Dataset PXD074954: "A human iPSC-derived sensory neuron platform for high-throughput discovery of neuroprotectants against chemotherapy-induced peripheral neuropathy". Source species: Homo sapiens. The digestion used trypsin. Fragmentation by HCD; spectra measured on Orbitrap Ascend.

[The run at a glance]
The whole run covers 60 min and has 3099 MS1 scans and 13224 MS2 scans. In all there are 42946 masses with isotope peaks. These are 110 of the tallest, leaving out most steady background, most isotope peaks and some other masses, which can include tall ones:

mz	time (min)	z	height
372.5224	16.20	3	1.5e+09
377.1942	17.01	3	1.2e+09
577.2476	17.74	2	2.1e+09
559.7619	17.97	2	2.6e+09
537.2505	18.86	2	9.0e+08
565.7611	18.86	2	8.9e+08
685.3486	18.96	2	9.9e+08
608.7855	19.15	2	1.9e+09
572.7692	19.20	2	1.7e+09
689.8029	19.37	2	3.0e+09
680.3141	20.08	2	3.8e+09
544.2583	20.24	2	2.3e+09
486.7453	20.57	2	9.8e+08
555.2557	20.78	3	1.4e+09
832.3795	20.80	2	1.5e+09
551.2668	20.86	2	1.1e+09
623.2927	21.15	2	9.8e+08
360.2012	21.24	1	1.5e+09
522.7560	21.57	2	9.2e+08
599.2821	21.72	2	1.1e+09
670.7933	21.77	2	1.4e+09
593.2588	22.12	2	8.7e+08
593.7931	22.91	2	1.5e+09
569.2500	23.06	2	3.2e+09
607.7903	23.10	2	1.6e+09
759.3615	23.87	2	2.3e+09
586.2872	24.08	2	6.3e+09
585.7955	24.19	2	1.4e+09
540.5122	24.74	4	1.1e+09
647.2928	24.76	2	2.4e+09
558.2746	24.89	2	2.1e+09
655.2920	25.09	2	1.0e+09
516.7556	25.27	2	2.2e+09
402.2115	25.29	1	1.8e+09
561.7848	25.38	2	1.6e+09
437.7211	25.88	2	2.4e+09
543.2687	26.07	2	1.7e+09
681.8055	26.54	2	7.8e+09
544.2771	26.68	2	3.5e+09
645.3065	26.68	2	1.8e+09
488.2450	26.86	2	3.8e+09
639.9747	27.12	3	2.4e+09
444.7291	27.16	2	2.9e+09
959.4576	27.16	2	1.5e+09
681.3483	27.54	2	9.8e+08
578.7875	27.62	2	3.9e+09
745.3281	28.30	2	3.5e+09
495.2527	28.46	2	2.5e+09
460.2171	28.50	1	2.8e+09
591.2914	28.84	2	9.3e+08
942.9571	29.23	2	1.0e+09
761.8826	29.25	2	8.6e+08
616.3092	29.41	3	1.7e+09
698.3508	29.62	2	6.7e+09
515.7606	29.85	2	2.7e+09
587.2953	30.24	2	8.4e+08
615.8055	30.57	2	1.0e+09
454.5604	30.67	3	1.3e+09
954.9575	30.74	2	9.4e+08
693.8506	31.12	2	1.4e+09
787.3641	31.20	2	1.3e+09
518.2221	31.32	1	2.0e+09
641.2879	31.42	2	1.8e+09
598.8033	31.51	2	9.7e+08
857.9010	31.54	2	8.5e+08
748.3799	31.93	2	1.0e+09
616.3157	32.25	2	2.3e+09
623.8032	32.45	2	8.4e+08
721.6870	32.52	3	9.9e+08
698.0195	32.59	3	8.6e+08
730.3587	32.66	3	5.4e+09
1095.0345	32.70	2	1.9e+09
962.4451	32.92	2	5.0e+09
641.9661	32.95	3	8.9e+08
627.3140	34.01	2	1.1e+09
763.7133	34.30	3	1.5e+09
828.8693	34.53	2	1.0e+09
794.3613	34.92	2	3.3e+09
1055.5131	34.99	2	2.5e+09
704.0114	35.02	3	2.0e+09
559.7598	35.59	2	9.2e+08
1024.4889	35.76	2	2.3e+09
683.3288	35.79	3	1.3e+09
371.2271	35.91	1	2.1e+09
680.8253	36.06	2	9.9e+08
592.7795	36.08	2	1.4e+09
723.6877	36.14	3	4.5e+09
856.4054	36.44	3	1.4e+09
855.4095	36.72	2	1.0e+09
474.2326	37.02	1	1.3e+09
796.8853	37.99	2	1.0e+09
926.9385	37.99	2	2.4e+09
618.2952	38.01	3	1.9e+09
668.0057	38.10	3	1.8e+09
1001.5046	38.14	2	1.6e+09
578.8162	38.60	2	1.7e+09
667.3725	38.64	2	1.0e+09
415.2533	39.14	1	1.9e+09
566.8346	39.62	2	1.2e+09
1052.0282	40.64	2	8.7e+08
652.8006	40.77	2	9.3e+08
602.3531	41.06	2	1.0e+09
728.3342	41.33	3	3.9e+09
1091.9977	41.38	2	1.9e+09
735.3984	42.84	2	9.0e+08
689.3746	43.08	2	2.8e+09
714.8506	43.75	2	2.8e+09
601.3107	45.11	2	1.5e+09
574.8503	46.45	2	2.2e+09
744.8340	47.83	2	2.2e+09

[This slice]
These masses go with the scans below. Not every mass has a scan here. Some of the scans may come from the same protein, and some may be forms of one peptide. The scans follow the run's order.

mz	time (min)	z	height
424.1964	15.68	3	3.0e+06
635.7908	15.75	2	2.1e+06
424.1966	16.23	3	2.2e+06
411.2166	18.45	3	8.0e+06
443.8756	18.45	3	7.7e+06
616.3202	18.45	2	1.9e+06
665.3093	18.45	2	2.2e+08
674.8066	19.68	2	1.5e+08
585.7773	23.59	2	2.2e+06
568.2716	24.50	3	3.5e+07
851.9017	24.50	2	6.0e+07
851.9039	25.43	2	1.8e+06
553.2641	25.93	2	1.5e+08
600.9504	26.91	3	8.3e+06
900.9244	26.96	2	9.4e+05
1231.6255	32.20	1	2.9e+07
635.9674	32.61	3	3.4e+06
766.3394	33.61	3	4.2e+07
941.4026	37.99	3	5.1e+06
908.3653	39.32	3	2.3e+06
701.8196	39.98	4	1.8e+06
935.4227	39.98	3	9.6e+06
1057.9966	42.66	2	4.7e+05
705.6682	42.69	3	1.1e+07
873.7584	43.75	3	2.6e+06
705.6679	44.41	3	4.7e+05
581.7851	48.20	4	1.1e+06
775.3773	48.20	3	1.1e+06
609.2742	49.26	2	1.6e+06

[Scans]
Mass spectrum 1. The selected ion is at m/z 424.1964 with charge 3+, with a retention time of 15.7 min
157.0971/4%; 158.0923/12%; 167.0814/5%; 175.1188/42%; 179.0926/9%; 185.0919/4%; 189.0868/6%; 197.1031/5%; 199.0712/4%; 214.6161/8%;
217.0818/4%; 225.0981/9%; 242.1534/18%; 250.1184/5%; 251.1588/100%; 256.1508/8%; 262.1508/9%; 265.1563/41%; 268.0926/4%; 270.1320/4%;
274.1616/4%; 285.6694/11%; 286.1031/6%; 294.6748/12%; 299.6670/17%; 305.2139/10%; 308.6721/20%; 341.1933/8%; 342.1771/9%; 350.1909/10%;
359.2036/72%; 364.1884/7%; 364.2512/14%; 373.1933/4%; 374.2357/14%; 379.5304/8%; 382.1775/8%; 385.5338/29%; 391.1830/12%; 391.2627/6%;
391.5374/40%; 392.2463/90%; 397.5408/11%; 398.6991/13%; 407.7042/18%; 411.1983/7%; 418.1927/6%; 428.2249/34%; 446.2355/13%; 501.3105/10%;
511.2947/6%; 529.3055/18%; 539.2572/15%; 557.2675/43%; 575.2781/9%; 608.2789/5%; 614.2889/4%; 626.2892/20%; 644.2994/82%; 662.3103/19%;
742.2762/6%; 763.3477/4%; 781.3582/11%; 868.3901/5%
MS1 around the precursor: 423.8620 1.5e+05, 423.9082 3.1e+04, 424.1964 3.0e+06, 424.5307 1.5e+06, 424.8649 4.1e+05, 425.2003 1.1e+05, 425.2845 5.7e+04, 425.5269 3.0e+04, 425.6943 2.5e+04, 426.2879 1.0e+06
Fragment assignments: 175.1188 y1 | 262.1508 y2 | 359.2036 y3 | 446.2355 y4 | 575.2781 y5 | 742.2762 y6 | 392.2463 b1 | 529.3055 b2 | 265.1563 b2++ | 158.0923 y1-NH3 | 341.1933 y3-H2O | 342.1771 y3-NH3 | 428.2249 y4-H2O | 214.6161 y4-H2O++ | 557.2675 y5-H2O | 644.2994 y6-H3PO4 | 781.3582 y7-H3PO4 | 391.1830 y7-H3PO4++ | 511.2947 b2-H2O | 256.1508 b2-H2O++ | 299.6670 b3-H3PO4++ | 364.1884 b4-H3PO4++ | 407.7042 b5-H3PO4++ | 364.2512 a1 | 501.3105 a2 | 391.5374 p-H3PO4+++ | 418.1927 p-H2O+++ | 157.0971 int(SP-CO) | 167.0814 int(SP-H2O) | 185.0919 int(SP) | 189.0868 int(ES-CO) | 199.0712 int(ES-H2O) | 217.0818 int(ES) | 305.2139 cleaved tag
Interpretation: (tmtpro)-SHS(ph)ESPSR - 0.55; alternatively (tmtpro)-SHSES(ph)PSR - 0.45
The fragments leave the site open.
Source protein: Adenomatous polyposis coli protein (APC, P25054)

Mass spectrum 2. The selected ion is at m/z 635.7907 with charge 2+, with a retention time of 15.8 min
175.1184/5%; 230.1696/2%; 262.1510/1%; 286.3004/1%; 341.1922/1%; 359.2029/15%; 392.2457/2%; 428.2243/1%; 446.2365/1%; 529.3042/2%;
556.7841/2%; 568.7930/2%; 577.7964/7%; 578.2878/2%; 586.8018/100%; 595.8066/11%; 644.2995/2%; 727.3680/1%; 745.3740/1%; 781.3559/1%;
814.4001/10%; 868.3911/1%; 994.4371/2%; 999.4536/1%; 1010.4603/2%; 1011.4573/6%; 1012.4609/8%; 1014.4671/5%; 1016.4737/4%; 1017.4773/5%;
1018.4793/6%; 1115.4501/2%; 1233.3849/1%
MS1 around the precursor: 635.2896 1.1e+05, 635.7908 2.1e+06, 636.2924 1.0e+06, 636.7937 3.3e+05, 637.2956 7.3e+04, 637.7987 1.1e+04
Fragment assignments: 175.1184 y1 | 262.1510 y2 | 359.2029 y3 | 392.2457 b1 | 529.3042 b2 | 745.3740 b4 | 341.1922 y3-H2O | 428.2243 y4-H3PO4 | 644.2995 y6-H3PO4 | 781.3559 y7-H3PO4 | 727.3680 b4-H2O | 814.4001 b5-H3PO4 | 586.8018 p-H3PO4++
Interpretation: (tmtpro)-SHSES(ph)PSR - 0.95
Source protein: Adenomatous polyposis coli protein (APC, P25054)

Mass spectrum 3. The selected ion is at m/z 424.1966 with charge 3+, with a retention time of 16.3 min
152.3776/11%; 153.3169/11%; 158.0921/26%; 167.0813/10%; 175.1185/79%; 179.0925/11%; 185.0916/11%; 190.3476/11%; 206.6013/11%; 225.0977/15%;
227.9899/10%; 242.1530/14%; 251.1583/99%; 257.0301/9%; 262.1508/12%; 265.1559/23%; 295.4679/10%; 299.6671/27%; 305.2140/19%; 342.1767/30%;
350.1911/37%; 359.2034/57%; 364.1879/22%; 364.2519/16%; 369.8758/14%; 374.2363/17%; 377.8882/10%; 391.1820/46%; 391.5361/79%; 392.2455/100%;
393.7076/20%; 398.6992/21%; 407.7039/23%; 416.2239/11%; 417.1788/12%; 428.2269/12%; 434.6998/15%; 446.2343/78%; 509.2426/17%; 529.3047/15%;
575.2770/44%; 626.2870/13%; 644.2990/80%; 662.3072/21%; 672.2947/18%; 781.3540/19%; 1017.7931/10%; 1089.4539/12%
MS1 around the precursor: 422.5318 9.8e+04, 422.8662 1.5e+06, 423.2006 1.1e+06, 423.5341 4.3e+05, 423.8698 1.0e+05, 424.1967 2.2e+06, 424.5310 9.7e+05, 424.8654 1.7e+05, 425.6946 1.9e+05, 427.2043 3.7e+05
Same neutral mass as scan 2, at another charge and at about the same time. A modification may sit on another residue here, which would move the fragments between the two sites. The peaks in common include that scan's b1, b2, y1, y2 and y3.
Fragment assignments: 175.1185 y1 | 262.1508 y2 | 359.2034 y3 | 446.2343 y4 | 575.2770 y5 | 392.2455 b1 | 529.3047 b2 | 265.1559 b2++ | 158.0921 y1-NH3 | 342.1767 y3-NH3 | 428.2269 y4-H2O | 644.2990 y6-H3PO4 | 781.3540 y7-H3PO4 | 391.1820 y7-H3PO4++ | 299.6671 b3-H3PO4++ | 364.1879 b4-H3PO4++ | 407.7039 b5-H3PO4++ | 364.2519 a1 | 391.5361 p-H3PO4+++ | 167.0813 int(SP-H2O) | 185.0916 int(SP) | 305.2140 cleaved tag
Interpretation: (tmtpro)-SHS(ph)ESPSR - 0.99
Source protein: Adenomatous polyposis coli protein (APC, P25054)

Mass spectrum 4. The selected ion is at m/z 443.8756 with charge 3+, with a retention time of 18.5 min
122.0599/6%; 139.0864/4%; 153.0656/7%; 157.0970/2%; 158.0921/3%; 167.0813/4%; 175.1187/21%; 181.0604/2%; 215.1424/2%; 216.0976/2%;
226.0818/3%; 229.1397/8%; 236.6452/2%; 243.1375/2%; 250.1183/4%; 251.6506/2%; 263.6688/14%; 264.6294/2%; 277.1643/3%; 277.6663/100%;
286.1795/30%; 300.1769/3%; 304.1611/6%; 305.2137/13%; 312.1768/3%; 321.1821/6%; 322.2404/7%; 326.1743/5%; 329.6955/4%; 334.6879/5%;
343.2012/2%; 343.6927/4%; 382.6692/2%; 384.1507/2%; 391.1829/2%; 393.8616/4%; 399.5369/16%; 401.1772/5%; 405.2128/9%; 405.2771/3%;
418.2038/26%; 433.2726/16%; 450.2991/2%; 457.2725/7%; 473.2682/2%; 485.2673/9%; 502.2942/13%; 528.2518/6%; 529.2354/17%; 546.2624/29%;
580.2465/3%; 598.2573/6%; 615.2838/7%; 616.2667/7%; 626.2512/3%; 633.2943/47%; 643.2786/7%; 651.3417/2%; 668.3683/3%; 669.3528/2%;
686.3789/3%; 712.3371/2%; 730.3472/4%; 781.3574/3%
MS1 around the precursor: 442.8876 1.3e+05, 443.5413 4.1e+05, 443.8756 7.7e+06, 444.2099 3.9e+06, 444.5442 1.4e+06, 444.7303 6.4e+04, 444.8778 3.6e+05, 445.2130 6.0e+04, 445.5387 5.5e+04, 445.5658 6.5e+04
Fragment assignments: 175.1187 y1 | 304.1611 y2 | 418.2038 y3 | 546.2624 y4 | 633.2943 y5 | 730.3472 y6 | 433.2726 b1 | 158.0921 y1-NH3 | 401.1772 y3-NH3 | 528.2518 y4-H2O | 529.2354 y4-NH3 | 264.6294 y4-H2O++ | 615.2838 y5-H2O | 616.2667 y5-NH3 | 712.3371 y6-H2O | 502.2942 b2-H3PO4 | 686.3789 b4-H3PO4 | 405.2771 a1 | 305.2137 cleaved tag
Interpretation: (tmtpro)-QS(ph)PSQNER - 0.99
Source protein: Adenomatous polyposis coli protein (APC, P25054)

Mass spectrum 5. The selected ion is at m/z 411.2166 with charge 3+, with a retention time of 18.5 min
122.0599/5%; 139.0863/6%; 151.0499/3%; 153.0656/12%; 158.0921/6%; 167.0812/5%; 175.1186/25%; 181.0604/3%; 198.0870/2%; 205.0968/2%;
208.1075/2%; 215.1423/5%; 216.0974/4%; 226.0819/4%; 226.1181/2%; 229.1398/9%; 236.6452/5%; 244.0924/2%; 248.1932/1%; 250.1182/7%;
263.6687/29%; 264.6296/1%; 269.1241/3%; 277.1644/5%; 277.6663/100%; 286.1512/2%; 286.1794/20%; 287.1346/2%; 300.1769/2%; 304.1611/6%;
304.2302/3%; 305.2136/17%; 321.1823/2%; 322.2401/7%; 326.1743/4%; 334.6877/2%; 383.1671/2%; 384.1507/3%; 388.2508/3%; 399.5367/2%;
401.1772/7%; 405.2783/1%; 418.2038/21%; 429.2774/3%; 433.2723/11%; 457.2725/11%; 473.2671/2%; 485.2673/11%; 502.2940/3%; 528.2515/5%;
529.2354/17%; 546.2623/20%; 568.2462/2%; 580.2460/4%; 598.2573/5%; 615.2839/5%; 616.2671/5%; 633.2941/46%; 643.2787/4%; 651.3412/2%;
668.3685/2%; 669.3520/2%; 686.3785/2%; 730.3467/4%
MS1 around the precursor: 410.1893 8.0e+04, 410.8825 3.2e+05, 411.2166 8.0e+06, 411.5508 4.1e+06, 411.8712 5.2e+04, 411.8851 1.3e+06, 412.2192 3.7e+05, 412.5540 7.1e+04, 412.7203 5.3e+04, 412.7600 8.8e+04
Against scan 4, this peptide measures about 97.98 Da lighter. Recurring here: that scan's b1, y1, y2, y3, y4, y5 and y6.
Fragment assignments: 175.1186 y1 | 304.1611 y2 | 418.2038 y3 | 546.2623 y4 | 633.2941 y5 | 730.3467 y6 | 433.2723 b1 | 502.2940 b2 | 686.3785 b4 | 158.0921 y1-NH3 | 286.1512 y2-H2O | 287.1346 y2-NH3 | 401.1772 y3-NH3 | 528.2515 y4-H2O | 529.2354 y4-NH3 | 264.6296 y4-H2O++ | 615.2839 y5-H2O | 616.2671 y5-NH3 | 485.2673 b2-NH3 | 668.3685 b4-H2O | 669.3520 b4-NH3 | 405.2783 a1 | 305.2136 cleaved tag
Interpretation: (tmtpro)-QS(-h2o)PSQNER - 0.90
Source protein: Adenomatous polyposis coli protein (APC, P25054)

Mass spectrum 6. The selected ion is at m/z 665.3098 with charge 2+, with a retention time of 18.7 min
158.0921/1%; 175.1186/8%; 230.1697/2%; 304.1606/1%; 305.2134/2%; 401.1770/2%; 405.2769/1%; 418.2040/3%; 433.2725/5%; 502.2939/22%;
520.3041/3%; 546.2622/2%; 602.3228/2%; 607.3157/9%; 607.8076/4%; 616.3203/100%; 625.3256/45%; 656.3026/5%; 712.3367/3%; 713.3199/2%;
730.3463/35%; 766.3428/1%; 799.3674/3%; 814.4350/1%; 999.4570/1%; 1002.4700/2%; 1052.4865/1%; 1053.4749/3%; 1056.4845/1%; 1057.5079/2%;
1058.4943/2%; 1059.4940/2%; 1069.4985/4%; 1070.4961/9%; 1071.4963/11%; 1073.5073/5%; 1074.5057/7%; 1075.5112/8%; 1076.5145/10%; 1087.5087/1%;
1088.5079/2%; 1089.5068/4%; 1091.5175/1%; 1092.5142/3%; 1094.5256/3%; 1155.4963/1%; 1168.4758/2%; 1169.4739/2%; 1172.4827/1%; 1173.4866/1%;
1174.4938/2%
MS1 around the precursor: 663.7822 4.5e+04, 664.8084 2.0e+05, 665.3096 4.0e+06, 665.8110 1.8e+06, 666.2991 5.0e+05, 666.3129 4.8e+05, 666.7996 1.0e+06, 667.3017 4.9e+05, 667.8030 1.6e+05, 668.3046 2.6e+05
Same neutral mass as scan 4, in a different charge state and at about the same time. The peaks in common include scan 4's b1, y1, y2, y3, y4 and y6.
Fragment assignments: 175.1186 y1 | 304.1606 y2 | 418.2040 y3 | 546.2622 y4 | 730.3463 y6 | 433.2725 b1 | 1155.4963 b7 | 158.0921 y1-NH3 | 401.1770 y3-NH3 | 712.3367 y6-H2O | 713.3199 y6-NH3 | 799.3674 y7-H3PO4 | 502.2939 b2-H3PO4 | 766.3428 b4-H2O | 814.4350 b5-H3PO4 | 405.2769 a1 | 616.3203 p-H3PO4++ | 656.3026 p-H2O++ | 305.2134 cleaved tag
Interpretation: (tmtpro)-QS(ph)PSQNER - 0.99
Source protein: Adenomatous polyposis coli protein (APC, P25054)

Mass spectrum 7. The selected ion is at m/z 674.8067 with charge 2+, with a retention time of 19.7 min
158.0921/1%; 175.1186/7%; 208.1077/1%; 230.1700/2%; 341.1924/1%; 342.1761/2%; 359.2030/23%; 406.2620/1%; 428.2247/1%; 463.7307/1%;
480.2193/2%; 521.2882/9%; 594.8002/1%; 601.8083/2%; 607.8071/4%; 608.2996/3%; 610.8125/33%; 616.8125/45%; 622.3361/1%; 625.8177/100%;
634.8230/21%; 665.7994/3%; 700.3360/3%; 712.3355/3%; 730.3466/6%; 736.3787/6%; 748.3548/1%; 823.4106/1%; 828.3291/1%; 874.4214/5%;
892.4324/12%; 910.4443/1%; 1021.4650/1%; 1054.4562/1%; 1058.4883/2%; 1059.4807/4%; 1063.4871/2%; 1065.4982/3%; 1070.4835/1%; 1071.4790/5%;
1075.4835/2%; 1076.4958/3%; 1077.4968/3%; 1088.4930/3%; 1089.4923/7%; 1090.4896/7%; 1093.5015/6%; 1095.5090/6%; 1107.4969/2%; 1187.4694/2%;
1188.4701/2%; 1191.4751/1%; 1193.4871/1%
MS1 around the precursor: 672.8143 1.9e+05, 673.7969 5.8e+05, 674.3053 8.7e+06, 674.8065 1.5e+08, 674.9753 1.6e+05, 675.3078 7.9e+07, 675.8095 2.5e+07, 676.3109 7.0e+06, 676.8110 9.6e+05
Fragment assignments: 175.1186 y1 | 359.2030 y3 | 828.3291 y7 | 406.2620 b1 | 521.2882 b2 | 622.3361 b3 | 736.3787 b4 | 823.4106 b5 | 158.0921 y1-NH3 | 341.1924 y3-H2O | 342.1761 y3-NH3 | 428.2247 y4-H3PO4 | 730.3466 y7-H3PO4 | 892.4324 b6-H3PO4 | 625.8177 p-H3PO4++ | 665.7994 p-H2O++
Interpretation: (tmtpro)-TDTNSS(ph)PSR - 0.99
Source protein: Cytoplasmic dynein 2 intermediate chain 1 (DYNC2I1, Q8WVS4)

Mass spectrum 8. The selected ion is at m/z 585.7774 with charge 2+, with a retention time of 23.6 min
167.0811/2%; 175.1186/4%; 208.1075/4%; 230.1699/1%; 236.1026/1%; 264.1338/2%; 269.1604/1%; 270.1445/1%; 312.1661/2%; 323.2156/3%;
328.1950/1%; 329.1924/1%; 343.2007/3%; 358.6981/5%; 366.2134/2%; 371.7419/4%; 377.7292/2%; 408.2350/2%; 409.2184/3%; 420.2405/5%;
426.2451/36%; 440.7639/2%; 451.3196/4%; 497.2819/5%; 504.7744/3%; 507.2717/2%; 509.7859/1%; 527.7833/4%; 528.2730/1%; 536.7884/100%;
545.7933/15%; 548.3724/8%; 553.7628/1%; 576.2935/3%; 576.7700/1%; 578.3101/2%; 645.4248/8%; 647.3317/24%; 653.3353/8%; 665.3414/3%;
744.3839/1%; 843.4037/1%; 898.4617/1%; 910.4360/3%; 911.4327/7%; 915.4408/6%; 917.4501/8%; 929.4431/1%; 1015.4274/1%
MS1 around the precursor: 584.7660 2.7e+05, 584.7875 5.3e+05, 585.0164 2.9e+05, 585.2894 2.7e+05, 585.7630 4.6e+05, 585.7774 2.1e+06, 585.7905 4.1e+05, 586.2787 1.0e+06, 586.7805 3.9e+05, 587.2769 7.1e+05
Fragment assignments: 175.1186 y1 | 329.1924 y3 | 426.2451 y4 | 420.2405 b1 | 507.2717 b2 | 578.3101 b3 | 312.1661 y3-NH3 | 408.2350 y4-H2O | 409.2184 y4-NH3 | 653.3353 y7-H3PO4 | 647.3317 b4-H3PO4 | 744.3839 b5-H3PO4 | 898.4617 b7-H3PO4 | 536.7884 p-H3PO4++ | 576.7700 p-H2O++
Interpretation: (tmtpro)-DSAS(ph)PPGR - 0.99
Source protein: Conserved oligomeric Golgi complex subunit 5 (COG5, Q9UP83)

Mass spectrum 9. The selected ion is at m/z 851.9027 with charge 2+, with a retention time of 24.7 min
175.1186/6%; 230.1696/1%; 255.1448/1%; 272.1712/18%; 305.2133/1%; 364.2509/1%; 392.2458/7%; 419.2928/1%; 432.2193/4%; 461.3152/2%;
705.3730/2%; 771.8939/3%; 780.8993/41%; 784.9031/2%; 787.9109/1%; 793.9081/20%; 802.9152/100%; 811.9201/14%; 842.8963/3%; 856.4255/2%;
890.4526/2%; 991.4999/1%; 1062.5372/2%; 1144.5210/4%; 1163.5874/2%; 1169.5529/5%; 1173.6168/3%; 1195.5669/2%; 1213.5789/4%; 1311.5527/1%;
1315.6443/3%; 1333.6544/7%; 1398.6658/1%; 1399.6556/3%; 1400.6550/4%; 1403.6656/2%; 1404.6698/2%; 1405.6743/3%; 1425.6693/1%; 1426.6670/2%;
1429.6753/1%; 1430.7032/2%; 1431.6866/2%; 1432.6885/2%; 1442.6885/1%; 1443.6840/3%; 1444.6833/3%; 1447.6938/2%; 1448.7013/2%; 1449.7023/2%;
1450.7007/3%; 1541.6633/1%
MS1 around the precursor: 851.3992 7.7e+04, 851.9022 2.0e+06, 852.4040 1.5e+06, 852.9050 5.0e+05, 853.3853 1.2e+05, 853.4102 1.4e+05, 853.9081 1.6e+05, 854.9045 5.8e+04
Fragment assignments: 175.1186 y1 | 272.1712 y2 | 1311.5527 y12 | 392.2458 b1 | 705.3730 b4 | 890.4526 b6 | 991.4999 b7 | 1062.5372 b8 | 1163.5874 b9 | 255.1448 y2-NH3 | 1213.5789 y12-H3PO4 | 1333.6544 b11-H3PO4 | 1430.7032 b12-H3PO4 | 364.2509 a1 | 802.9152 p-H3PO4++ | 842.8963 p-H2O++ | 305.2133 cleaved tag
Interpretation: (tmtpro)-SPSEGQTATTS(ph)PR - 0.95
Source protein: Adenomatous polyposis coli protein (APC, P25054)

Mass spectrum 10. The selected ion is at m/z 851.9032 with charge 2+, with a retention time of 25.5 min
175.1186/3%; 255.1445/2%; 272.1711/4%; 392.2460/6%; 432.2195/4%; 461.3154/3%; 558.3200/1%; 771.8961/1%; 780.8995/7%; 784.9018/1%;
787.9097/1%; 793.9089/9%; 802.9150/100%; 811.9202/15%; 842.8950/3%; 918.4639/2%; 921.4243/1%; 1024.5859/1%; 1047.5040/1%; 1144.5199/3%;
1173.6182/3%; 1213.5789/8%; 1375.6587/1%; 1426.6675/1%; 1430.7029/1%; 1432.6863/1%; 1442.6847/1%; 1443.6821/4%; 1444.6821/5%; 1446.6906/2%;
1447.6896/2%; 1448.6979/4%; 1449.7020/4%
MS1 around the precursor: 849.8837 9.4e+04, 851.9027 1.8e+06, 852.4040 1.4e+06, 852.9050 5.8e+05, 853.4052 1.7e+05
The same precursor as scan 9. A modification may sit on another residue here, which would move the fragments between the two sites. Recurring here: that scan's b1, y1 and y2.
Fragment assignments: 175.1186 y1 | 272.1711 y2 | 918.4639 y9 | 1047.5040 y10 | 392.2460 b1 | 255.1445 y2-NH3 | 1213.5789 y12-H3PO4 | 558.3200 b3-H3PO4 | 1430.7029 b12-H3PO4 | 802.9150 p-H3PO4++ | 842.8950 p-H2O++
Interpretation: (tmtpro)-SPS(ph)EGQTATTSPR - 0.90
Source protein: Adenomatous polyposis coli protein (APC, P25054)

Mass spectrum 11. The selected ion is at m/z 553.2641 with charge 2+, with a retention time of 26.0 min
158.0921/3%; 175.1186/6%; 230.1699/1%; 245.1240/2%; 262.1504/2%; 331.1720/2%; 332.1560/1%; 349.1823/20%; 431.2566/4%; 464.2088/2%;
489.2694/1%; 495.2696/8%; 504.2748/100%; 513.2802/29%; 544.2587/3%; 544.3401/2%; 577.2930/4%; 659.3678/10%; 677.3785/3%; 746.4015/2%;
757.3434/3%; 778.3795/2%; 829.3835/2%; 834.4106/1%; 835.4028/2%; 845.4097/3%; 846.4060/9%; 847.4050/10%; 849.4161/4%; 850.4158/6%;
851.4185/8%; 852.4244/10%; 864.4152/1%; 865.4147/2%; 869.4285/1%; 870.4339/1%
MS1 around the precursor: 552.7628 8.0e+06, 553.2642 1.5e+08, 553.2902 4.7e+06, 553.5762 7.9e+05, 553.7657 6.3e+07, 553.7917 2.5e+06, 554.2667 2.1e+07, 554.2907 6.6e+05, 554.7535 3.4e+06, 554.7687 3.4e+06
Fragment assignments: 175.1186 y1 | 262.1504 y2 | 349.1823 y3 | 464.2088 y4 | 577.2930 y5 | 757.3434 b4 | 158.0921 y1-NH3 | 245.1240 y2-NH3 | 331.1720 y3-H2O | 332.1560 y3-NH3 | 431.2566 b2-H3PO4 | 544.3401 b3-H3PO4 | 659.3678 b4-H3PO4 | 746.4015 b5-H3PO4 | 504.2748 p-H3PO4++ | 544.2587 p-H2O++
Interpretation: (tmtpro)-GS(ph)LDSSR - 0.99
Source protein: Adenomatous polyposis coli protein (APC, P25054)

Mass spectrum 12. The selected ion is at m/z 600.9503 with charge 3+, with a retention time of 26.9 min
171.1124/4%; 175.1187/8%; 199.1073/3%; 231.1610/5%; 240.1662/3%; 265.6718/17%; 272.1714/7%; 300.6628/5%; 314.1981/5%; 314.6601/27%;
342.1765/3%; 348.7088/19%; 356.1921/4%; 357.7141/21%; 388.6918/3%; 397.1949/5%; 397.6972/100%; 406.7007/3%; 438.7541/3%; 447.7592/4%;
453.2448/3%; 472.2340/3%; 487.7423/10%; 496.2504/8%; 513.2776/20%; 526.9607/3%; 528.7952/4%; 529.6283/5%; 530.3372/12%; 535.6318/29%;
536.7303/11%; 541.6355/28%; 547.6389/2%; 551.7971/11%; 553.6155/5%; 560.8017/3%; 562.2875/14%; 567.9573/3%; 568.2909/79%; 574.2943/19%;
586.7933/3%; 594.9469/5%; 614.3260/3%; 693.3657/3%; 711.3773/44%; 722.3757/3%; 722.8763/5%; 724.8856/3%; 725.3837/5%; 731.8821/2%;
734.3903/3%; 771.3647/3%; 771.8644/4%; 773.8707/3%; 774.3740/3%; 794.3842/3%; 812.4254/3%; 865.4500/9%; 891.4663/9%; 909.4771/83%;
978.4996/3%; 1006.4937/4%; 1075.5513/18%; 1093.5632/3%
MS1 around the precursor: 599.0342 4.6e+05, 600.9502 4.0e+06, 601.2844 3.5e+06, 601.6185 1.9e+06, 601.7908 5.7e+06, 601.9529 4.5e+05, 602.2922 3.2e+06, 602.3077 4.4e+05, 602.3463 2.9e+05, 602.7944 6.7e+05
Fragment assignments: 175.1187 y1 | 513.2776 y5 | 614.3260 y6 | 711.3773 y7 | 356.1921 y7++ | 812.4254 y8 | 909.4771 y9 | 231.1610 b1++ | 314.6601 b2++ | 342.1765 y3-NH3 | 496.2504 y5-NH3 | 693.3657 y7-H2O | 891.4663 y9-H2O | 978.4996 y10-H3PO4 | 1075.5513 y11-H3PO4 | 530.3372 b2-H3PO4 | 265.6718 b2-H3PO4++ | 314.1981 b3-H3PO4++ | 794.3842 b4-H3PO4 | 397.6972 b4-H3PO4++ | 536.7303 b6-H2O++ | 568.2909 p-H3PO4+++ | 594.9469 p-H2O+++ | 171.1124 int(PT-CO) | 199.1073 int(PT)
Interpretation: (tmtpro)-RS(ph)PS(ph)PTPTPGPSR - 0.99
Source protein: Histone H3-like centromeric protein A (CENPA, P49450)

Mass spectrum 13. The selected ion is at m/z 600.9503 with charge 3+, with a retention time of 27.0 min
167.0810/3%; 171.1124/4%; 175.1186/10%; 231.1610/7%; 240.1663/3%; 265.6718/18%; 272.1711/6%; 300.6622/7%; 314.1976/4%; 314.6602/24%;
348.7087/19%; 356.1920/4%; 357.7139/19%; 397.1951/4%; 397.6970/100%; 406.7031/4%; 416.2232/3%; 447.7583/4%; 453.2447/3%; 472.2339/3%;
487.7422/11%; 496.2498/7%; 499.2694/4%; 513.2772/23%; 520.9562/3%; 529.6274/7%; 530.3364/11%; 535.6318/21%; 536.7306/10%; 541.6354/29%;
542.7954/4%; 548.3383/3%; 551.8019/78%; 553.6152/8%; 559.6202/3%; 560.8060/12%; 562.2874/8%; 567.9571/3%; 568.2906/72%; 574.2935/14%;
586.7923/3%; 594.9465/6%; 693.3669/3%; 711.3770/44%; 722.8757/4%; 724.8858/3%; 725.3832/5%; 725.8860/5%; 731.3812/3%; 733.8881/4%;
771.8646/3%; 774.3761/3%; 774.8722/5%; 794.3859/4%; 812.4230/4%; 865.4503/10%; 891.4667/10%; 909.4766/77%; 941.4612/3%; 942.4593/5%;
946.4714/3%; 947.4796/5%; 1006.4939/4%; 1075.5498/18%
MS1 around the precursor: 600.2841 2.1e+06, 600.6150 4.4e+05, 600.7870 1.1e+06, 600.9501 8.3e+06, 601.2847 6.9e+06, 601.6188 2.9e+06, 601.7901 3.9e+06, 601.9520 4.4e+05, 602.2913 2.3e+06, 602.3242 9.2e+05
Same precursor as scan 12 and at about the same time. Shared peaks include scan 12's b1++, b2++, y1, y5, y7, y7++, y8 and y9.
Fragment assignments: 175.1186 y1 | 416.2232 y4 | 513.2772 y5 | 711.3770 y7 | 356.1920 y7++ | 812.4230 y8 | 909.4766 y9 | 231.1610 b1++ | 314.6602 b2++ | 496.2498 y5-NH3 | 693.3669 y7-H2O | 891.4667 y9-H2O | 1075.5498 y11-H3PO4 | 530.3364 b2-H3PO4 | 265.6718 b2-H3PO4++ | 314.1976 b3-H3PO4++ | 794.3859 b4-H3PO4 | 397.6970 b4-H3PO4++ | 536.7306 b6-H2O++ | 568.2906 p-H3PO4+++ | 594.9465 p-H2O+++
Interpretation: (tmtpro)-RS(ph)PS(ph)PTPTPGPSR - 0.99
Source protein: Histone H3-like centromeric protein A (CENPA, P49450)

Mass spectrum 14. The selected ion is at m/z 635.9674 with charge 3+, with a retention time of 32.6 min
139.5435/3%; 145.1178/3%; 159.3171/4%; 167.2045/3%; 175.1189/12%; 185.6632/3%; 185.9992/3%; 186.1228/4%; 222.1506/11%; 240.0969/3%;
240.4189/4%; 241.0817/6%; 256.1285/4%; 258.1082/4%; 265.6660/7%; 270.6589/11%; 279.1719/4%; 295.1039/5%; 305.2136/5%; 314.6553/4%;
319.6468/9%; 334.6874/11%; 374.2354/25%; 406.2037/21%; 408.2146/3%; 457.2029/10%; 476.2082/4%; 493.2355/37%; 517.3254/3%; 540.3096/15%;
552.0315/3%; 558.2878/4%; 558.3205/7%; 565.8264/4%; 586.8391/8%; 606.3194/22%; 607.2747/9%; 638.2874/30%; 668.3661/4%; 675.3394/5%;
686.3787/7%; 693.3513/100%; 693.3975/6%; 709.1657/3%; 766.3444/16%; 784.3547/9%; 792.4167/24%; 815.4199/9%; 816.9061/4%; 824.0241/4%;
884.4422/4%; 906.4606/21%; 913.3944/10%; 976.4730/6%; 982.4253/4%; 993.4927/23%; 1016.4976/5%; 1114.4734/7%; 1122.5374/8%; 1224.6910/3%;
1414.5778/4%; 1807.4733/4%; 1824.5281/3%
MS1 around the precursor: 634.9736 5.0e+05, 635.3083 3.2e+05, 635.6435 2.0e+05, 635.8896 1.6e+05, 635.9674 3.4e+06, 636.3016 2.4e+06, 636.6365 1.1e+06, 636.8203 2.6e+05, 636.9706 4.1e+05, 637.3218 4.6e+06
Fragment assignments: 175.1189 y1 | 406.2037 y4 | 493.2355 y5 | 606.3194 y6 | 693.3513 y7 | 792.4167 y8 | 906.4606 y9 | 993.4927 y10 | 1122.5374 y11 | 784.3547 b4 | 913.3944 b5 | 1114.4734 b7 | 476.2082 y5-NH3 | 675.3394 y7-H2O | 976.4730 y10-NH3 | 558.3205 b3-H3PO4 | 638.2874 b3-H2O | 686.3787 b4-H3PO4 | 766.3444 b4-H2O | 815.4199 b5-H3PO4 | 982.4253 b6-H2O | 1016.4976 b7-H3PO4 | 240.0969 int(QE-H2O) | 258.1082 int(QE) | 305.2136 cleaved tag
Interpretation: (tmtpro)-S(ph)PSQESNVSLSGSSR - 0.99
Source protein: Transcription factor HIVEP3 (HIVEP3, Q5T1R4)

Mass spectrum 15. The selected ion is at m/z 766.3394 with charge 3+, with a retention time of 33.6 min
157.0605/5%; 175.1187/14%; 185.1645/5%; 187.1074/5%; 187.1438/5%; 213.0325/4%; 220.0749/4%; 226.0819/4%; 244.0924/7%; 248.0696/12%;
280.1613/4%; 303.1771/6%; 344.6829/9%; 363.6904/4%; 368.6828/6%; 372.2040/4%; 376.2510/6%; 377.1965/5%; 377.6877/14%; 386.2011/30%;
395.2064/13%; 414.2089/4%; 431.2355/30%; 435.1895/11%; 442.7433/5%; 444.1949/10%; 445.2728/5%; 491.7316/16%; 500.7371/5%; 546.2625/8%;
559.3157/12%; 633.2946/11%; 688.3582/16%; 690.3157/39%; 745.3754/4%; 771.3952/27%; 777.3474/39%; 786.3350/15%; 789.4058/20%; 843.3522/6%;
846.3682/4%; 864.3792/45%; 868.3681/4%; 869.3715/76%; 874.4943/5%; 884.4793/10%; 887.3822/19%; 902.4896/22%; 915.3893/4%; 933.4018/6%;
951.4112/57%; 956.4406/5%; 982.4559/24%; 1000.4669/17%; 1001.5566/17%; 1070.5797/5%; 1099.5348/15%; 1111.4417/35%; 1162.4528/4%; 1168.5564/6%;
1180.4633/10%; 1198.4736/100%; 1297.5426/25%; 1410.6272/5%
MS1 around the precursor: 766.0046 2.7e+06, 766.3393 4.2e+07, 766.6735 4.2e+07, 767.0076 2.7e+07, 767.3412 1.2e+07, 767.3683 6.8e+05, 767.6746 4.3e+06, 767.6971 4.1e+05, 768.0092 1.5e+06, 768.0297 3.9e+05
Fragment assignments: 175.1187 y1 | 303.1771 y2 | 431.2355 y3 | 546.2625 y4 | 633.2946 y5 | 690.3157 y6 | 777.3474 y7 | 864.3792 y8 | 951.4112 y9 | 1111.4417 y10 | 1198.4736 y11 | 1297.5426 y12 | 1410.6272 y13 | 376.2510 b1 | 786.3350 b4 | 887.3822 b5 | 1000.4669 b6 | 1099.5348 b7 | 414.2089 y3-NH3 | 846.3682 y8-H2O | 933.4018 y9-H2O | 1180.4633 y11-H2O | 445.2728 b2-H3PO4 | 559.3157 b3-H3PO4 | 688.3582 b4-H3PO4 | 789.4058 b5-H3PO4 | 869.3715 b5-H2O | 902.4896 b6-H3PO4 | 982.4559 b6-H2O | 1001.5566 b7-H3PO4 | 1168.5564 b8-H2O | 187.1074 int(VS) | 220.0749 int(SC(cam)-CO) | 226.0819 int(NE-H2O) | 244.0924 int(NE) | 248.0696 int(SC(cam))
Interpretation: (tmtpro)-AS(ph)NETLVSC(cam)SSSGSDQQR - 0.99
Source protein: Spermatogenesis-associated protein 33 (SPATA33, Q96N06)

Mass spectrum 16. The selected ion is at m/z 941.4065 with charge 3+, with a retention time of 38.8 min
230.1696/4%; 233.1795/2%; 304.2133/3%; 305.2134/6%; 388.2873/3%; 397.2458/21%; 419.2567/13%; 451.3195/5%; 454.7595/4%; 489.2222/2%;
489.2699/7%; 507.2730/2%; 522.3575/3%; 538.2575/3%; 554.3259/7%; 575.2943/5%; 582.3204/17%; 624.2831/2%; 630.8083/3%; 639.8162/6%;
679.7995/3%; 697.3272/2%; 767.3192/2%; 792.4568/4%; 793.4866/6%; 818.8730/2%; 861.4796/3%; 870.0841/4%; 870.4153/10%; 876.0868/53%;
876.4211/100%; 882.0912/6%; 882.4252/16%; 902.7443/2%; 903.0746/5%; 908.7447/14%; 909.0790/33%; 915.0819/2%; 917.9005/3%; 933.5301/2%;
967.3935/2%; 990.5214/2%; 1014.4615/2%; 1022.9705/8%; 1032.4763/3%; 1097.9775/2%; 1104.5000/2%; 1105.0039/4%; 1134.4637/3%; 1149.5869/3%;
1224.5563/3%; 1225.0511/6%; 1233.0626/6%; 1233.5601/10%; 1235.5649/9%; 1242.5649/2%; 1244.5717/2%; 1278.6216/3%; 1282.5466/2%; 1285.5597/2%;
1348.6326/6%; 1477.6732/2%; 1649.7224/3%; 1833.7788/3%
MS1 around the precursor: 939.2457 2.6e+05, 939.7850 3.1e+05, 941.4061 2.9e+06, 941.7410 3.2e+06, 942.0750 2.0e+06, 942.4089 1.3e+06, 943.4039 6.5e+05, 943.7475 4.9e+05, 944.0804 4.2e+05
Fragment assignments: 451.3195 y1 | 304.2133 y2++ | 793.4866 y4 | 397.2458 y4++ | 454.7595 y5++ | 538.2575 y6++ | 624.2831 y8++ | 419.2567 b1 | 582.3204 b2 | 792.4568 b4 | 489.2699 y6-H3PO4++ | 1149.5869 y8-H3PO4 | 575.2943 y8-H3PO4++ | 1278.6216 y9-H3PO4 | 639.8162 y9-H3PO4++ | 679.7995 y9-H2O++ | 697.3272 y10-H3PO4++ | 818.8730 y12-H3PO4++ | 861.4796 b5-H3PO4 | 990.5214 b6-H3PO4 | 1348.6326 b9-H3PO4 | 1477.6732 b10-H3PO4 | 1649.7224 b12-H3PO4 | 554.3259 a2 | 908.7447 p-H3PO4+++ | 305.2134 cleaved tag | 909.0790 p-H3PO4+++ iso1
Interpretation: (tmtpro)-NYPLS(ph)ENEDEGDS(ph)DGERK(tmtpro) - 0.99
Source protein: U3 small nucleolar RNA-associated protein 14 homolog C (UTP14C, Q5TAP6)

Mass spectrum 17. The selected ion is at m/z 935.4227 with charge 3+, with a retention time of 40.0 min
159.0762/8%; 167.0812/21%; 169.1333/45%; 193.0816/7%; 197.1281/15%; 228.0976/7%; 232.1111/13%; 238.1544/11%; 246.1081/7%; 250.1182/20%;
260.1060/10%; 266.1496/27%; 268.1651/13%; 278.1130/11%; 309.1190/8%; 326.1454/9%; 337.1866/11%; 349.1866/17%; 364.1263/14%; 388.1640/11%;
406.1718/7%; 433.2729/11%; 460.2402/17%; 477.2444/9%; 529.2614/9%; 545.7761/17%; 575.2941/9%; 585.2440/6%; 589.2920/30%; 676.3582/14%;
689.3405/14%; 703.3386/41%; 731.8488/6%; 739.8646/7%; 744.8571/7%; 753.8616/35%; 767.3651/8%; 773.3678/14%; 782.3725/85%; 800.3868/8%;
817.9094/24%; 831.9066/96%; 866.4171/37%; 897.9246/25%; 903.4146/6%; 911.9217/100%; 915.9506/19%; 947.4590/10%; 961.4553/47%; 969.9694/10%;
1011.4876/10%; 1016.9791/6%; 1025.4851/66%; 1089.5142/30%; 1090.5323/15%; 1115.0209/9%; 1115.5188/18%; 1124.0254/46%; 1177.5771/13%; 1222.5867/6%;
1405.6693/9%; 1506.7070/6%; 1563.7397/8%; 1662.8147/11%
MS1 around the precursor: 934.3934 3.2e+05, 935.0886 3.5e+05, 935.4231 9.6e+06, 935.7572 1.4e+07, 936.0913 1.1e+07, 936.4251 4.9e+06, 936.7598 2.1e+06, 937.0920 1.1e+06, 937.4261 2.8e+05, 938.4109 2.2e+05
Fragment assignments: 193.0816 y2 | 460.2402 y5 | 433.2729 b1 | 676.3582 b4 | 545.7761 b7++ | 1177.5771 b8 | 589.2920 b8++ | 1405.6693 b10 | 703.3386 b10++ | 1506.7070 b11 | 753.8616 b11++ | 1563.7397 b12 | 782.3725 b12++ | 1662.8147 b13 | 831.9066 b13++ | 911.9217 b14++ | 961.4553 b15++ | 1025.4851 b16++ | 1089.5142 b17++ | 246.1081 y3-H2O | 529.2614 y6-H3PO4 | 744.8571 b11-H2O++ | 773.3678 b12-H2O++ | 903.4146 b14-NH3++ | 1016.9791 b16-NH3++ | 1124.0254 b18-H3PO4++ | 159.0762 int(TG) | 169.1333 int(PV-CO) | 197.1281 int(PV) | 232.1111 int(VC(cam)-CO) | 260.1060 int(VC(cam)) | 268.1651 int(PVA) | 364.1263 int(S(ph)PV) | 388.1640 int(C(cam)VQ)
Interpretation: (tmtpro)-QGADREESPMTGVC(cam)VQQS(ph)PVASS - 0.99
Source protein: Dual specificity tyrosine-phosphorylation-regulated kinase 1A (DYRK1A, Q13627)

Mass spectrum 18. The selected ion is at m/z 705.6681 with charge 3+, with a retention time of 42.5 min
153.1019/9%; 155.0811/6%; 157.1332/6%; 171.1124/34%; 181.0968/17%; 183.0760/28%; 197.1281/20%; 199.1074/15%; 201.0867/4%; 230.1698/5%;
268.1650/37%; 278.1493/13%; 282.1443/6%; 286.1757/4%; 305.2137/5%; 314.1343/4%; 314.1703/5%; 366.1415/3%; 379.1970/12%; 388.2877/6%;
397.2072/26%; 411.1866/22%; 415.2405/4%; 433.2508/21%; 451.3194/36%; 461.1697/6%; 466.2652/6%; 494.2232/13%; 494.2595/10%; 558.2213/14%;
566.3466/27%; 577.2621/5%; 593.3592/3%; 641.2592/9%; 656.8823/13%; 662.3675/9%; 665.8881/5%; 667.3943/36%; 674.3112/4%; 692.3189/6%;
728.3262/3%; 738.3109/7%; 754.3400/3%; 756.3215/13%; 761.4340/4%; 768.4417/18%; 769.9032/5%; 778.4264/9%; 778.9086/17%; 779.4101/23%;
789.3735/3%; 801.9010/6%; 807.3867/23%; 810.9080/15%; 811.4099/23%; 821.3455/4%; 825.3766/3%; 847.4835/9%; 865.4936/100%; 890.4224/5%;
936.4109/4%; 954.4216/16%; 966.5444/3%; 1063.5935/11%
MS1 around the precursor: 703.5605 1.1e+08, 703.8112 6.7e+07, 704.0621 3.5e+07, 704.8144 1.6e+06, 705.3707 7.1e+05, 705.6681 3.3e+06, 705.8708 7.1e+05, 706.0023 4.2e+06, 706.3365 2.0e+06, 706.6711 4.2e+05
Fragment assignments: 451.3194 y1 | 566.3466 y2 | 667.3943 y3 | 768.4417 y4 | 865.4936 y5 | 433.2508 y5++ | 966.5444 y6 | 1063.5935 y7 | 810.9080 y12++ | 201.0867 b2 | 314.1703 b3 | 847.4835 y5-H2O | 778.9086 y12-CH4SO++ | 801.9010 y12-H2O++ | 183.0760 b2-H2O | 397.2072 b4-H3PO4 | 494.2595 b5-H3PO4 | 807.3867 b8-H3PO4 | 954.4216 b9-H3PO4 | 286.1757 a3 | 171.1124 int(PT-CO) | 181.0968 int(PT-H2O) | 199.1074 int(PT) | 314.1343 int(PTD) | 366.1415 int(ALT(ph)) | 411.1866 int(PPTD) | 461.1697 int(PTDM(ox)) | 558.2213 int(PPTDM(ox)) | 305.2137 cleaved tag | 779.4101 y12-CH4SO++ iso1 | 811.4099 y12++ iso1
Interpretation: (ac)-SALT(ph)PPTDM(ox)PTPTTDK(tmtpro) - 0.95
Source protein: Isoform 3 of Protein RUFY3 (RUFY3, Q7L099-3) (or a close relative)

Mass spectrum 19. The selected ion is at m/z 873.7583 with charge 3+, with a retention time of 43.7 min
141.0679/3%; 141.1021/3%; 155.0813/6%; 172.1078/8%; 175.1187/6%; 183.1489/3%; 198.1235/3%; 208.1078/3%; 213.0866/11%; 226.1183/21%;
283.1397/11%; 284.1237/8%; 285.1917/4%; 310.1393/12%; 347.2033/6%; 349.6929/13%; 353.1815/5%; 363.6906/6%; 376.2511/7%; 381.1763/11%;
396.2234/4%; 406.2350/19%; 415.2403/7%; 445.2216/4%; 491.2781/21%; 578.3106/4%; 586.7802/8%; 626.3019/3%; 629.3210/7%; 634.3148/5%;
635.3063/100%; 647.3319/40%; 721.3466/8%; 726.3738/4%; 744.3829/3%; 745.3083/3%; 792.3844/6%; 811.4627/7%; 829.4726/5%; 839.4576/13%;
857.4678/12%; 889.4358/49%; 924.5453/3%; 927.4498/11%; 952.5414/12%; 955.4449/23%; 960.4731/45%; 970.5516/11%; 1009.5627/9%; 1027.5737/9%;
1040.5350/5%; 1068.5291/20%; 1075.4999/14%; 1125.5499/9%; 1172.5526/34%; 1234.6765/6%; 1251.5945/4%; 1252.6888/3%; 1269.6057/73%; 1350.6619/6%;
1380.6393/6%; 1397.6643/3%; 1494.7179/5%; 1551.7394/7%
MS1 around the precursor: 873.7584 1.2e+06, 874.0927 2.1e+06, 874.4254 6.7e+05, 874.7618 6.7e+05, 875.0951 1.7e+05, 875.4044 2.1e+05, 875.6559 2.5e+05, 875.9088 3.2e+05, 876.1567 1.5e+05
Fragment assignments: 175.1187 y1 | 347.2033 y3 | 634.3148 y6 | 721.3466 y7 | 792.3844 y8 | 889.4358 y9 | 445.2216 y9++ | 960.4731 y10 | 1075.4999 y11 | 1172.5526 y12 | 586.7802 y12++ | 1269.6057 y13 | 635.3063 y13++ | 1397.6643 y14 | 1494.7179 y15 | 1551.7394 y16 | 376.2511 b1 | 491.2781 b2 | 578.3106 b3 | 745.3083 b4 | 955.4449 b6 | 1068.5291 b7 | 1125.5499 b8 | 1350.6619 b10 | 1251.5945 y13-H2O | 626.3019 y13-H2O++ | 1380.6393 y14-NH3 | 647.3319 b4-H3PO4 | 744.3829 b5-H3PO4 | 857.4678 b6-H3PO4 | 970.5516 b7-H3PO4 | 1027.5737 b8-H3PO4 | 1252.6888 b10-H3PO4 | 927.4498 a6 | 1040.5350 a7 | 155.0813 int(GP) | 198.1235 int(PQ-CO) | 213.0866 int(PD) | 226.1183 int(PQ) | 283.1397 int(GPQ) | 284.1237 int(PDA) | 310.1393 int(PPD) | 381.1763 int(PPDA) | 396.2234 int(LGPQ)
Interpretation: (tmtpro)-ADSS(ph)PILGPQPPDAPASGTEATR - 0.98
Source protein: Transcription factor HIVEP3 (HIVEP3, Q5T1R4)

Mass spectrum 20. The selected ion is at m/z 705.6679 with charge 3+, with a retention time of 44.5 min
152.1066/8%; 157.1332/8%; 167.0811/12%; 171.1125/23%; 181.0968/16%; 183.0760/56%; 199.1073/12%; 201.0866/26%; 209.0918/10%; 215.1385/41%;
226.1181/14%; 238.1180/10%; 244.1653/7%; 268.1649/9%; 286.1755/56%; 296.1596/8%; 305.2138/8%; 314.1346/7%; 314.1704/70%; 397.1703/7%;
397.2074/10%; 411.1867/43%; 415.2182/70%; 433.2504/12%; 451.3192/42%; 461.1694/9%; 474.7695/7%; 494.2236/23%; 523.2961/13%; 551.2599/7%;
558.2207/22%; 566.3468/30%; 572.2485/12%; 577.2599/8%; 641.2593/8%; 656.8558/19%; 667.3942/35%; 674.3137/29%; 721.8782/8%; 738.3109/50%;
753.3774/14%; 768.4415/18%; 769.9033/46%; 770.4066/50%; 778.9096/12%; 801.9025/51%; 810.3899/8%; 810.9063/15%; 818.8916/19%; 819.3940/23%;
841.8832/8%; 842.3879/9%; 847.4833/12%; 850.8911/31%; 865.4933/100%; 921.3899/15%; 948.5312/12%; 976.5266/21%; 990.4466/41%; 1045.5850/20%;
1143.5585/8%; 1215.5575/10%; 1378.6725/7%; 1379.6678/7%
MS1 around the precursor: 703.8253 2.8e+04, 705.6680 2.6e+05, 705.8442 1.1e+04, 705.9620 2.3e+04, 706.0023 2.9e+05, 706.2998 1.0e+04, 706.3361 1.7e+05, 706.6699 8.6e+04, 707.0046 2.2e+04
The same precursor as scan 18, but 2 min later. A modification may sit on another residue here, which would move the fragments between the two sites. Shared peaks include scan 18's b2, b3, y1, y2, y3, y4, y5 and y5++.
Fragment assignments: 451.3192 y1 | 566.3468 y2 | 667.3942 y3 | 768.4415 y4 | 865.4933 y5 | 433.2504 y5++ | 1143.5585 y7 | 850.8911 y12++ | 201.0866 b2 | 314.1704 b3 | 415.2182 b4 | 847.4833 y5-H2O | 948.5312 y6-H3PO4 | 474.7695 y6-H3PO4++ | 1045.5850 y7-H3PO4 | 523.2961 y7-H3PO4++ | 753.3774 y11-H3PO4++ | 801.9025 y12-H3PO4++ | 818.8916 y12-CH4SO++ | 841.8832 y12-H2O++ | 183.0760 b2-H2O | 296.1596 b3-H2O | 397.2074 b4-H2O | 286.1755 a3 | 171.1125 int(TP-CO) | 181.0968 int(TP-H2O) | 199.1073 int(TP) | 215.1385 int(LT) | 314.1346 int(PTD) | 411.1867 int(PPTD) | 461.1694 int(PTDM(ox)) | 558.2207 int(PPTDM(ox)) | 305.2138 cleaved tag | 819.3940 y12-CH4SO++ iso1 | 842.3879 y12-H2O++ iso1
Interpretation: (ac)-SALTPPTDM(ox)PT(ph)PTTDK(tmtpro) - 0.99
Source protein: Isoform 3 of Protein RUFY3 (RUFY3, Q7L099-3) (or a close relative)

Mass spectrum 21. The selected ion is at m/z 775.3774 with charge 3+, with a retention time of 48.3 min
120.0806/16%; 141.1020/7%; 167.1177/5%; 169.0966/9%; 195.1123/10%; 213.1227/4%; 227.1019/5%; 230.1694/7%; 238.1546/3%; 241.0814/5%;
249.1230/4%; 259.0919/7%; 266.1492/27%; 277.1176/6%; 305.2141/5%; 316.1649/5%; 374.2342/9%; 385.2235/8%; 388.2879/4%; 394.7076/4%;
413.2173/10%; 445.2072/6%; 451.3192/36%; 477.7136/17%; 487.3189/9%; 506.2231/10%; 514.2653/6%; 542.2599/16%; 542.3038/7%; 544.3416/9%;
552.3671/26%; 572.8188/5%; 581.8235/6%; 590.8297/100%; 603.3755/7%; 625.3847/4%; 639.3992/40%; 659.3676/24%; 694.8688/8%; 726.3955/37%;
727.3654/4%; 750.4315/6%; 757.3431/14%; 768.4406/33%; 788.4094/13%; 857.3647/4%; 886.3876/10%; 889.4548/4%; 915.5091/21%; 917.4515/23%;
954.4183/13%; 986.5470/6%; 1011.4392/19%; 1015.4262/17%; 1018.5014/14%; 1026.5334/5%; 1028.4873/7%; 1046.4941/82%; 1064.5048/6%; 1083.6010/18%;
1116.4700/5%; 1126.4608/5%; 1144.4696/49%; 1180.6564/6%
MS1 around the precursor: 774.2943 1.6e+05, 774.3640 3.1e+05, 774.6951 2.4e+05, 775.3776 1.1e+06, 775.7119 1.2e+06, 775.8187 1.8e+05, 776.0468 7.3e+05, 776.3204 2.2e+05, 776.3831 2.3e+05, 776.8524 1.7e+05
Fragment assignments: 451.3192 y1 | 552.3671 y2 | 639.3992 y3 | 768.4406 y4 | 915.5091 y5 | 986.5470 y6 | 1083.6010 y7 | 542.3038 y7++ | 1180.6564 y8 | 590.8297 y8++ | 757.3431 b4 | 886.3876 b5 | 1015.4262 b6 | 1144.4696 b7 | 750.4315 y4-H2O | 581.8235 y8-H2O++ | 487.3189 b2-H3PO4 | 544.3416 b3-H3PO4 | 659.3676 b4-H3PO4 | 788.4094 b5-H3PO4 | 917.4515 b6-H3PO4 | 1046.4941 b7-H3PO4 | 1126.4608 b7-H2O | 1116.4700 a7 | 141.1020 int(PA-CO) | 167.1177 int(PP-CO) | 169.0966 int(PA) | 195.1123 int(PP) | 227.1019 int(EP) | 241.0814 int(EE-H2O) | 249.1230 int(FE-CO) | 259.0919 int(EE) | 266.1492 int(PPA) | 277.1176 int(FE) | 316.1649 int(PAF) | 413.2173 int(PPAF) | 445.2072 int(PAFE) | 542.2599 int(PPAFE) | 120.0806 F immonium | 305.2141 cleaved tag
Interpretation: (tmtpro)-S(ph)LGDEEEPPAFESTK(tmtpro) - 0.99
Source protein: Transcription factor HIVEP3 (HIVEP3, Q5T1R4)

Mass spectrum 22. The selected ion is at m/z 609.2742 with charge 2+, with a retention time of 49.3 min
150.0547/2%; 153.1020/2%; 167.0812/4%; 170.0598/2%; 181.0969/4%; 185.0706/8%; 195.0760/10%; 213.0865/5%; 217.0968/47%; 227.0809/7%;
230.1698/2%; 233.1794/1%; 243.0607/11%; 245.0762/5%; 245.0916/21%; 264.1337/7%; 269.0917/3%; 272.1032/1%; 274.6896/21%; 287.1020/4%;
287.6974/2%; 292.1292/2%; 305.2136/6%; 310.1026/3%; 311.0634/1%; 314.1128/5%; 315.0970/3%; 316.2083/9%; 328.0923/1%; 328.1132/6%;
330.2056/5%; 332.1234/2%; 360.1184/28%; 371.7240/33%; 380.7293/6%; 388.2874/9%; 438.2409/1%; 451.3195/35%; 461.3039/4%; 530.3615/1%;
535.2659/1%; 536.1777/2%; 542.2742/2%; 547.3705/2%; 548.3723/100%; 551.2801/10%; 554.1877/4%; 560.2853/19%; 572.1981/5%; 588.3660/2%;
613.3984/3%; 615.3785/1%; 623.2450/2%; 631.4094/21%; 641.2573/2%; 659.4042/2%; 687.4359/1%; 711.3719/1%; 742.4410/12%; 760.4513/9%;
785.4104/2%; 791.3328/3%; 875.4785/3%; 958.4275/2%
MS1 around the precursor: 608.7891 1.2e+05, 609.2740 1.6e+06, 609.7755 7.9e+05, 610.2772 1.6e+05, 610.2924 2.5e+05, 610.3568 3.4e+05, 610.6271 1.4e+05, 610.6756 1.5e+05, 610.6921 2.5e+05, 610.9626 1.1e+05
Fragment assignments: nothing assigned
Interpretation: unknown

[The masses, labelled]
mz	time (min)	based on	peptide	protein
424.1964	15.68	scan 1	(tmtpro)-SHS(ph)ESPSR (site uncertain)	APC
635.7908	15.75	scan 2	(tmtpro)-SHSES(ph)PSR	APC
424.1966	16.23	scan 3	(tmtpro)-SHS(ph)ESPSR	APC
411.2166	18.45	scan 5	(tmtpro)-QS(-h2o)PSQNER	APC
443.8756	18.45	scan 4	(tmtpro)-QS(ph)PSQNER	APC
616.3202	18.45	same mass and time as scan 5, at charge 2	(tmtpro)-QS(-h2o)PSQNER	APC
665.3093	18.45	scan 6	(tmtpro)-QS(ph)PSQNER	APC
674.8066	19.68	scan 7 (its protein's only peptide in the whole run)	(tmtpro)-TDTNSS(ph)PSR	DYNC2I1 (rests on one peptide)
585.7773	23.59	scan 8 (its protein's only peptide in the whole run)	(tmtpro)-DSAS(ph)PPGR	COG5 (rests on one peptide)
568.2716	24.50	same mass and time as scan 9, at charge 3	(tmtpro)-SPSEGQTATTS(ph)PR	APC
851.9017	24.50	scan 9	(tmtpro)-SPSEGQTATTS(ph)PR	APC
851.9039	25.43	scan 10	(tmtpro)-SPS(ph)EGQTATTSPR	APC
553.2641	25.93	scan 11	(tmtpro)-GS(ph)LDSSR	APC
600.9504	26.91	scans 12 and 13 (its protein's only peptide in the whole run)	(tmtpro)-RS(ph)PS(ph)PTPTPGPSR	CENPA (rests on one peptide)
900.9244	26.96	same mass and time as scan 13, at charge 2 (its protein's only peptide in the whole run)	(tmtpro)-RS(ph)PS(ph)PTPTPGPSR	CENPA (rests on one peptide)
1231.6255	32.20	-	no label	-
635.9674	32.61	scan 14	(tmtpro)-S(ph)PSQESNVSLSGSSR	HIVEP3
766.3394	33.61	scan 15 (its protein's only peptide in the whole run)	(tmtpro)-AS(ph)NETLVSC(cam)SSSGSDQQR	SPATA33 (rests on one peptide)
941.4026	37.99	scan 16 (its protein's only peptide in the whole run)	(tmtpro)-NYPLS(ph)ENEDEGDS(ph)DGERK(tmtpro)	UTP14C (rests on one peptide)
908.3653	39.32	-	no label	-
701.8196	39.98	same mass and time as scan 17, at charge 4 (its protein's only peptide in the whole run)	(tmtpro)-QGADREESPMTGVC(cam)VQQS(ph)PVASS	DYRK1A (rests on one peptide)
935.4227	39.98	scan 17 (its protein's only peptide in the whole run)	(tmtpro)-QGADREESPMTGVC(cam)VQQS(ph)PVASS	DYRK1A (rests on one peptide)
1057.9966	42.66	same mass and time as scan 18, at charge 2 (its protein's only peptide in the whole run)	(ac)-SALT(ph)PPTDM(ox)PTPTTDK(tmtpro)	RUFY3 (or a close relative) (rests on one peptide)
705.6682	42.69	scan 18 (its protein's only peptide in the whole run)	(ac)-SALT(ph)PPTDM(ox)PTPTTDK(tmtpro)	RUFY3 (or a close relative) (rests on one peptide)
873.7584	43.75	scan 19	(tmtpro)-ADSS(ph)PILGPQPPDAPASGTEATR	HIVEP3
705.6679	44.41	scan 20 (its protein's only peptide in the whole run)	(ac)-SALTPPTDM(ox)PT(ph)PTTDK(tmtpro)	RUFY3 (or a close relative) (rests on one peptide)
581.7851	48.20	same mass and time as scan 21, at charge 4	(tmtpro)-S(ph)LGDEEEPPAFESTK(tmtpro)	HIVEP3
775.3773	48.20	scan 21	(tmtpro)-S(ph)LGDEEEPPAFESTK(tmtpro)	HIVEP3
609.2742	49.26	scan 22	no label	-

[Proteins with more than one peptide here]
- Scans 1, 2, 3, 4, 5, 6, 9, 10 and 11: 4 peptides of Adenomatous polyposis coli protein (APC, P25054). These scans cover residues 839-845, 1041-1048, 2260-2272 and 2531-2538 of its 2843 residues.
- Scans 14, 19 and 21: 3 peptides of Transcription factor HIVEP3 (HIVEP3, Q5T1R4). These scans cover residues 720-734, 931-945 and 1892-1914 of its 2406 residues.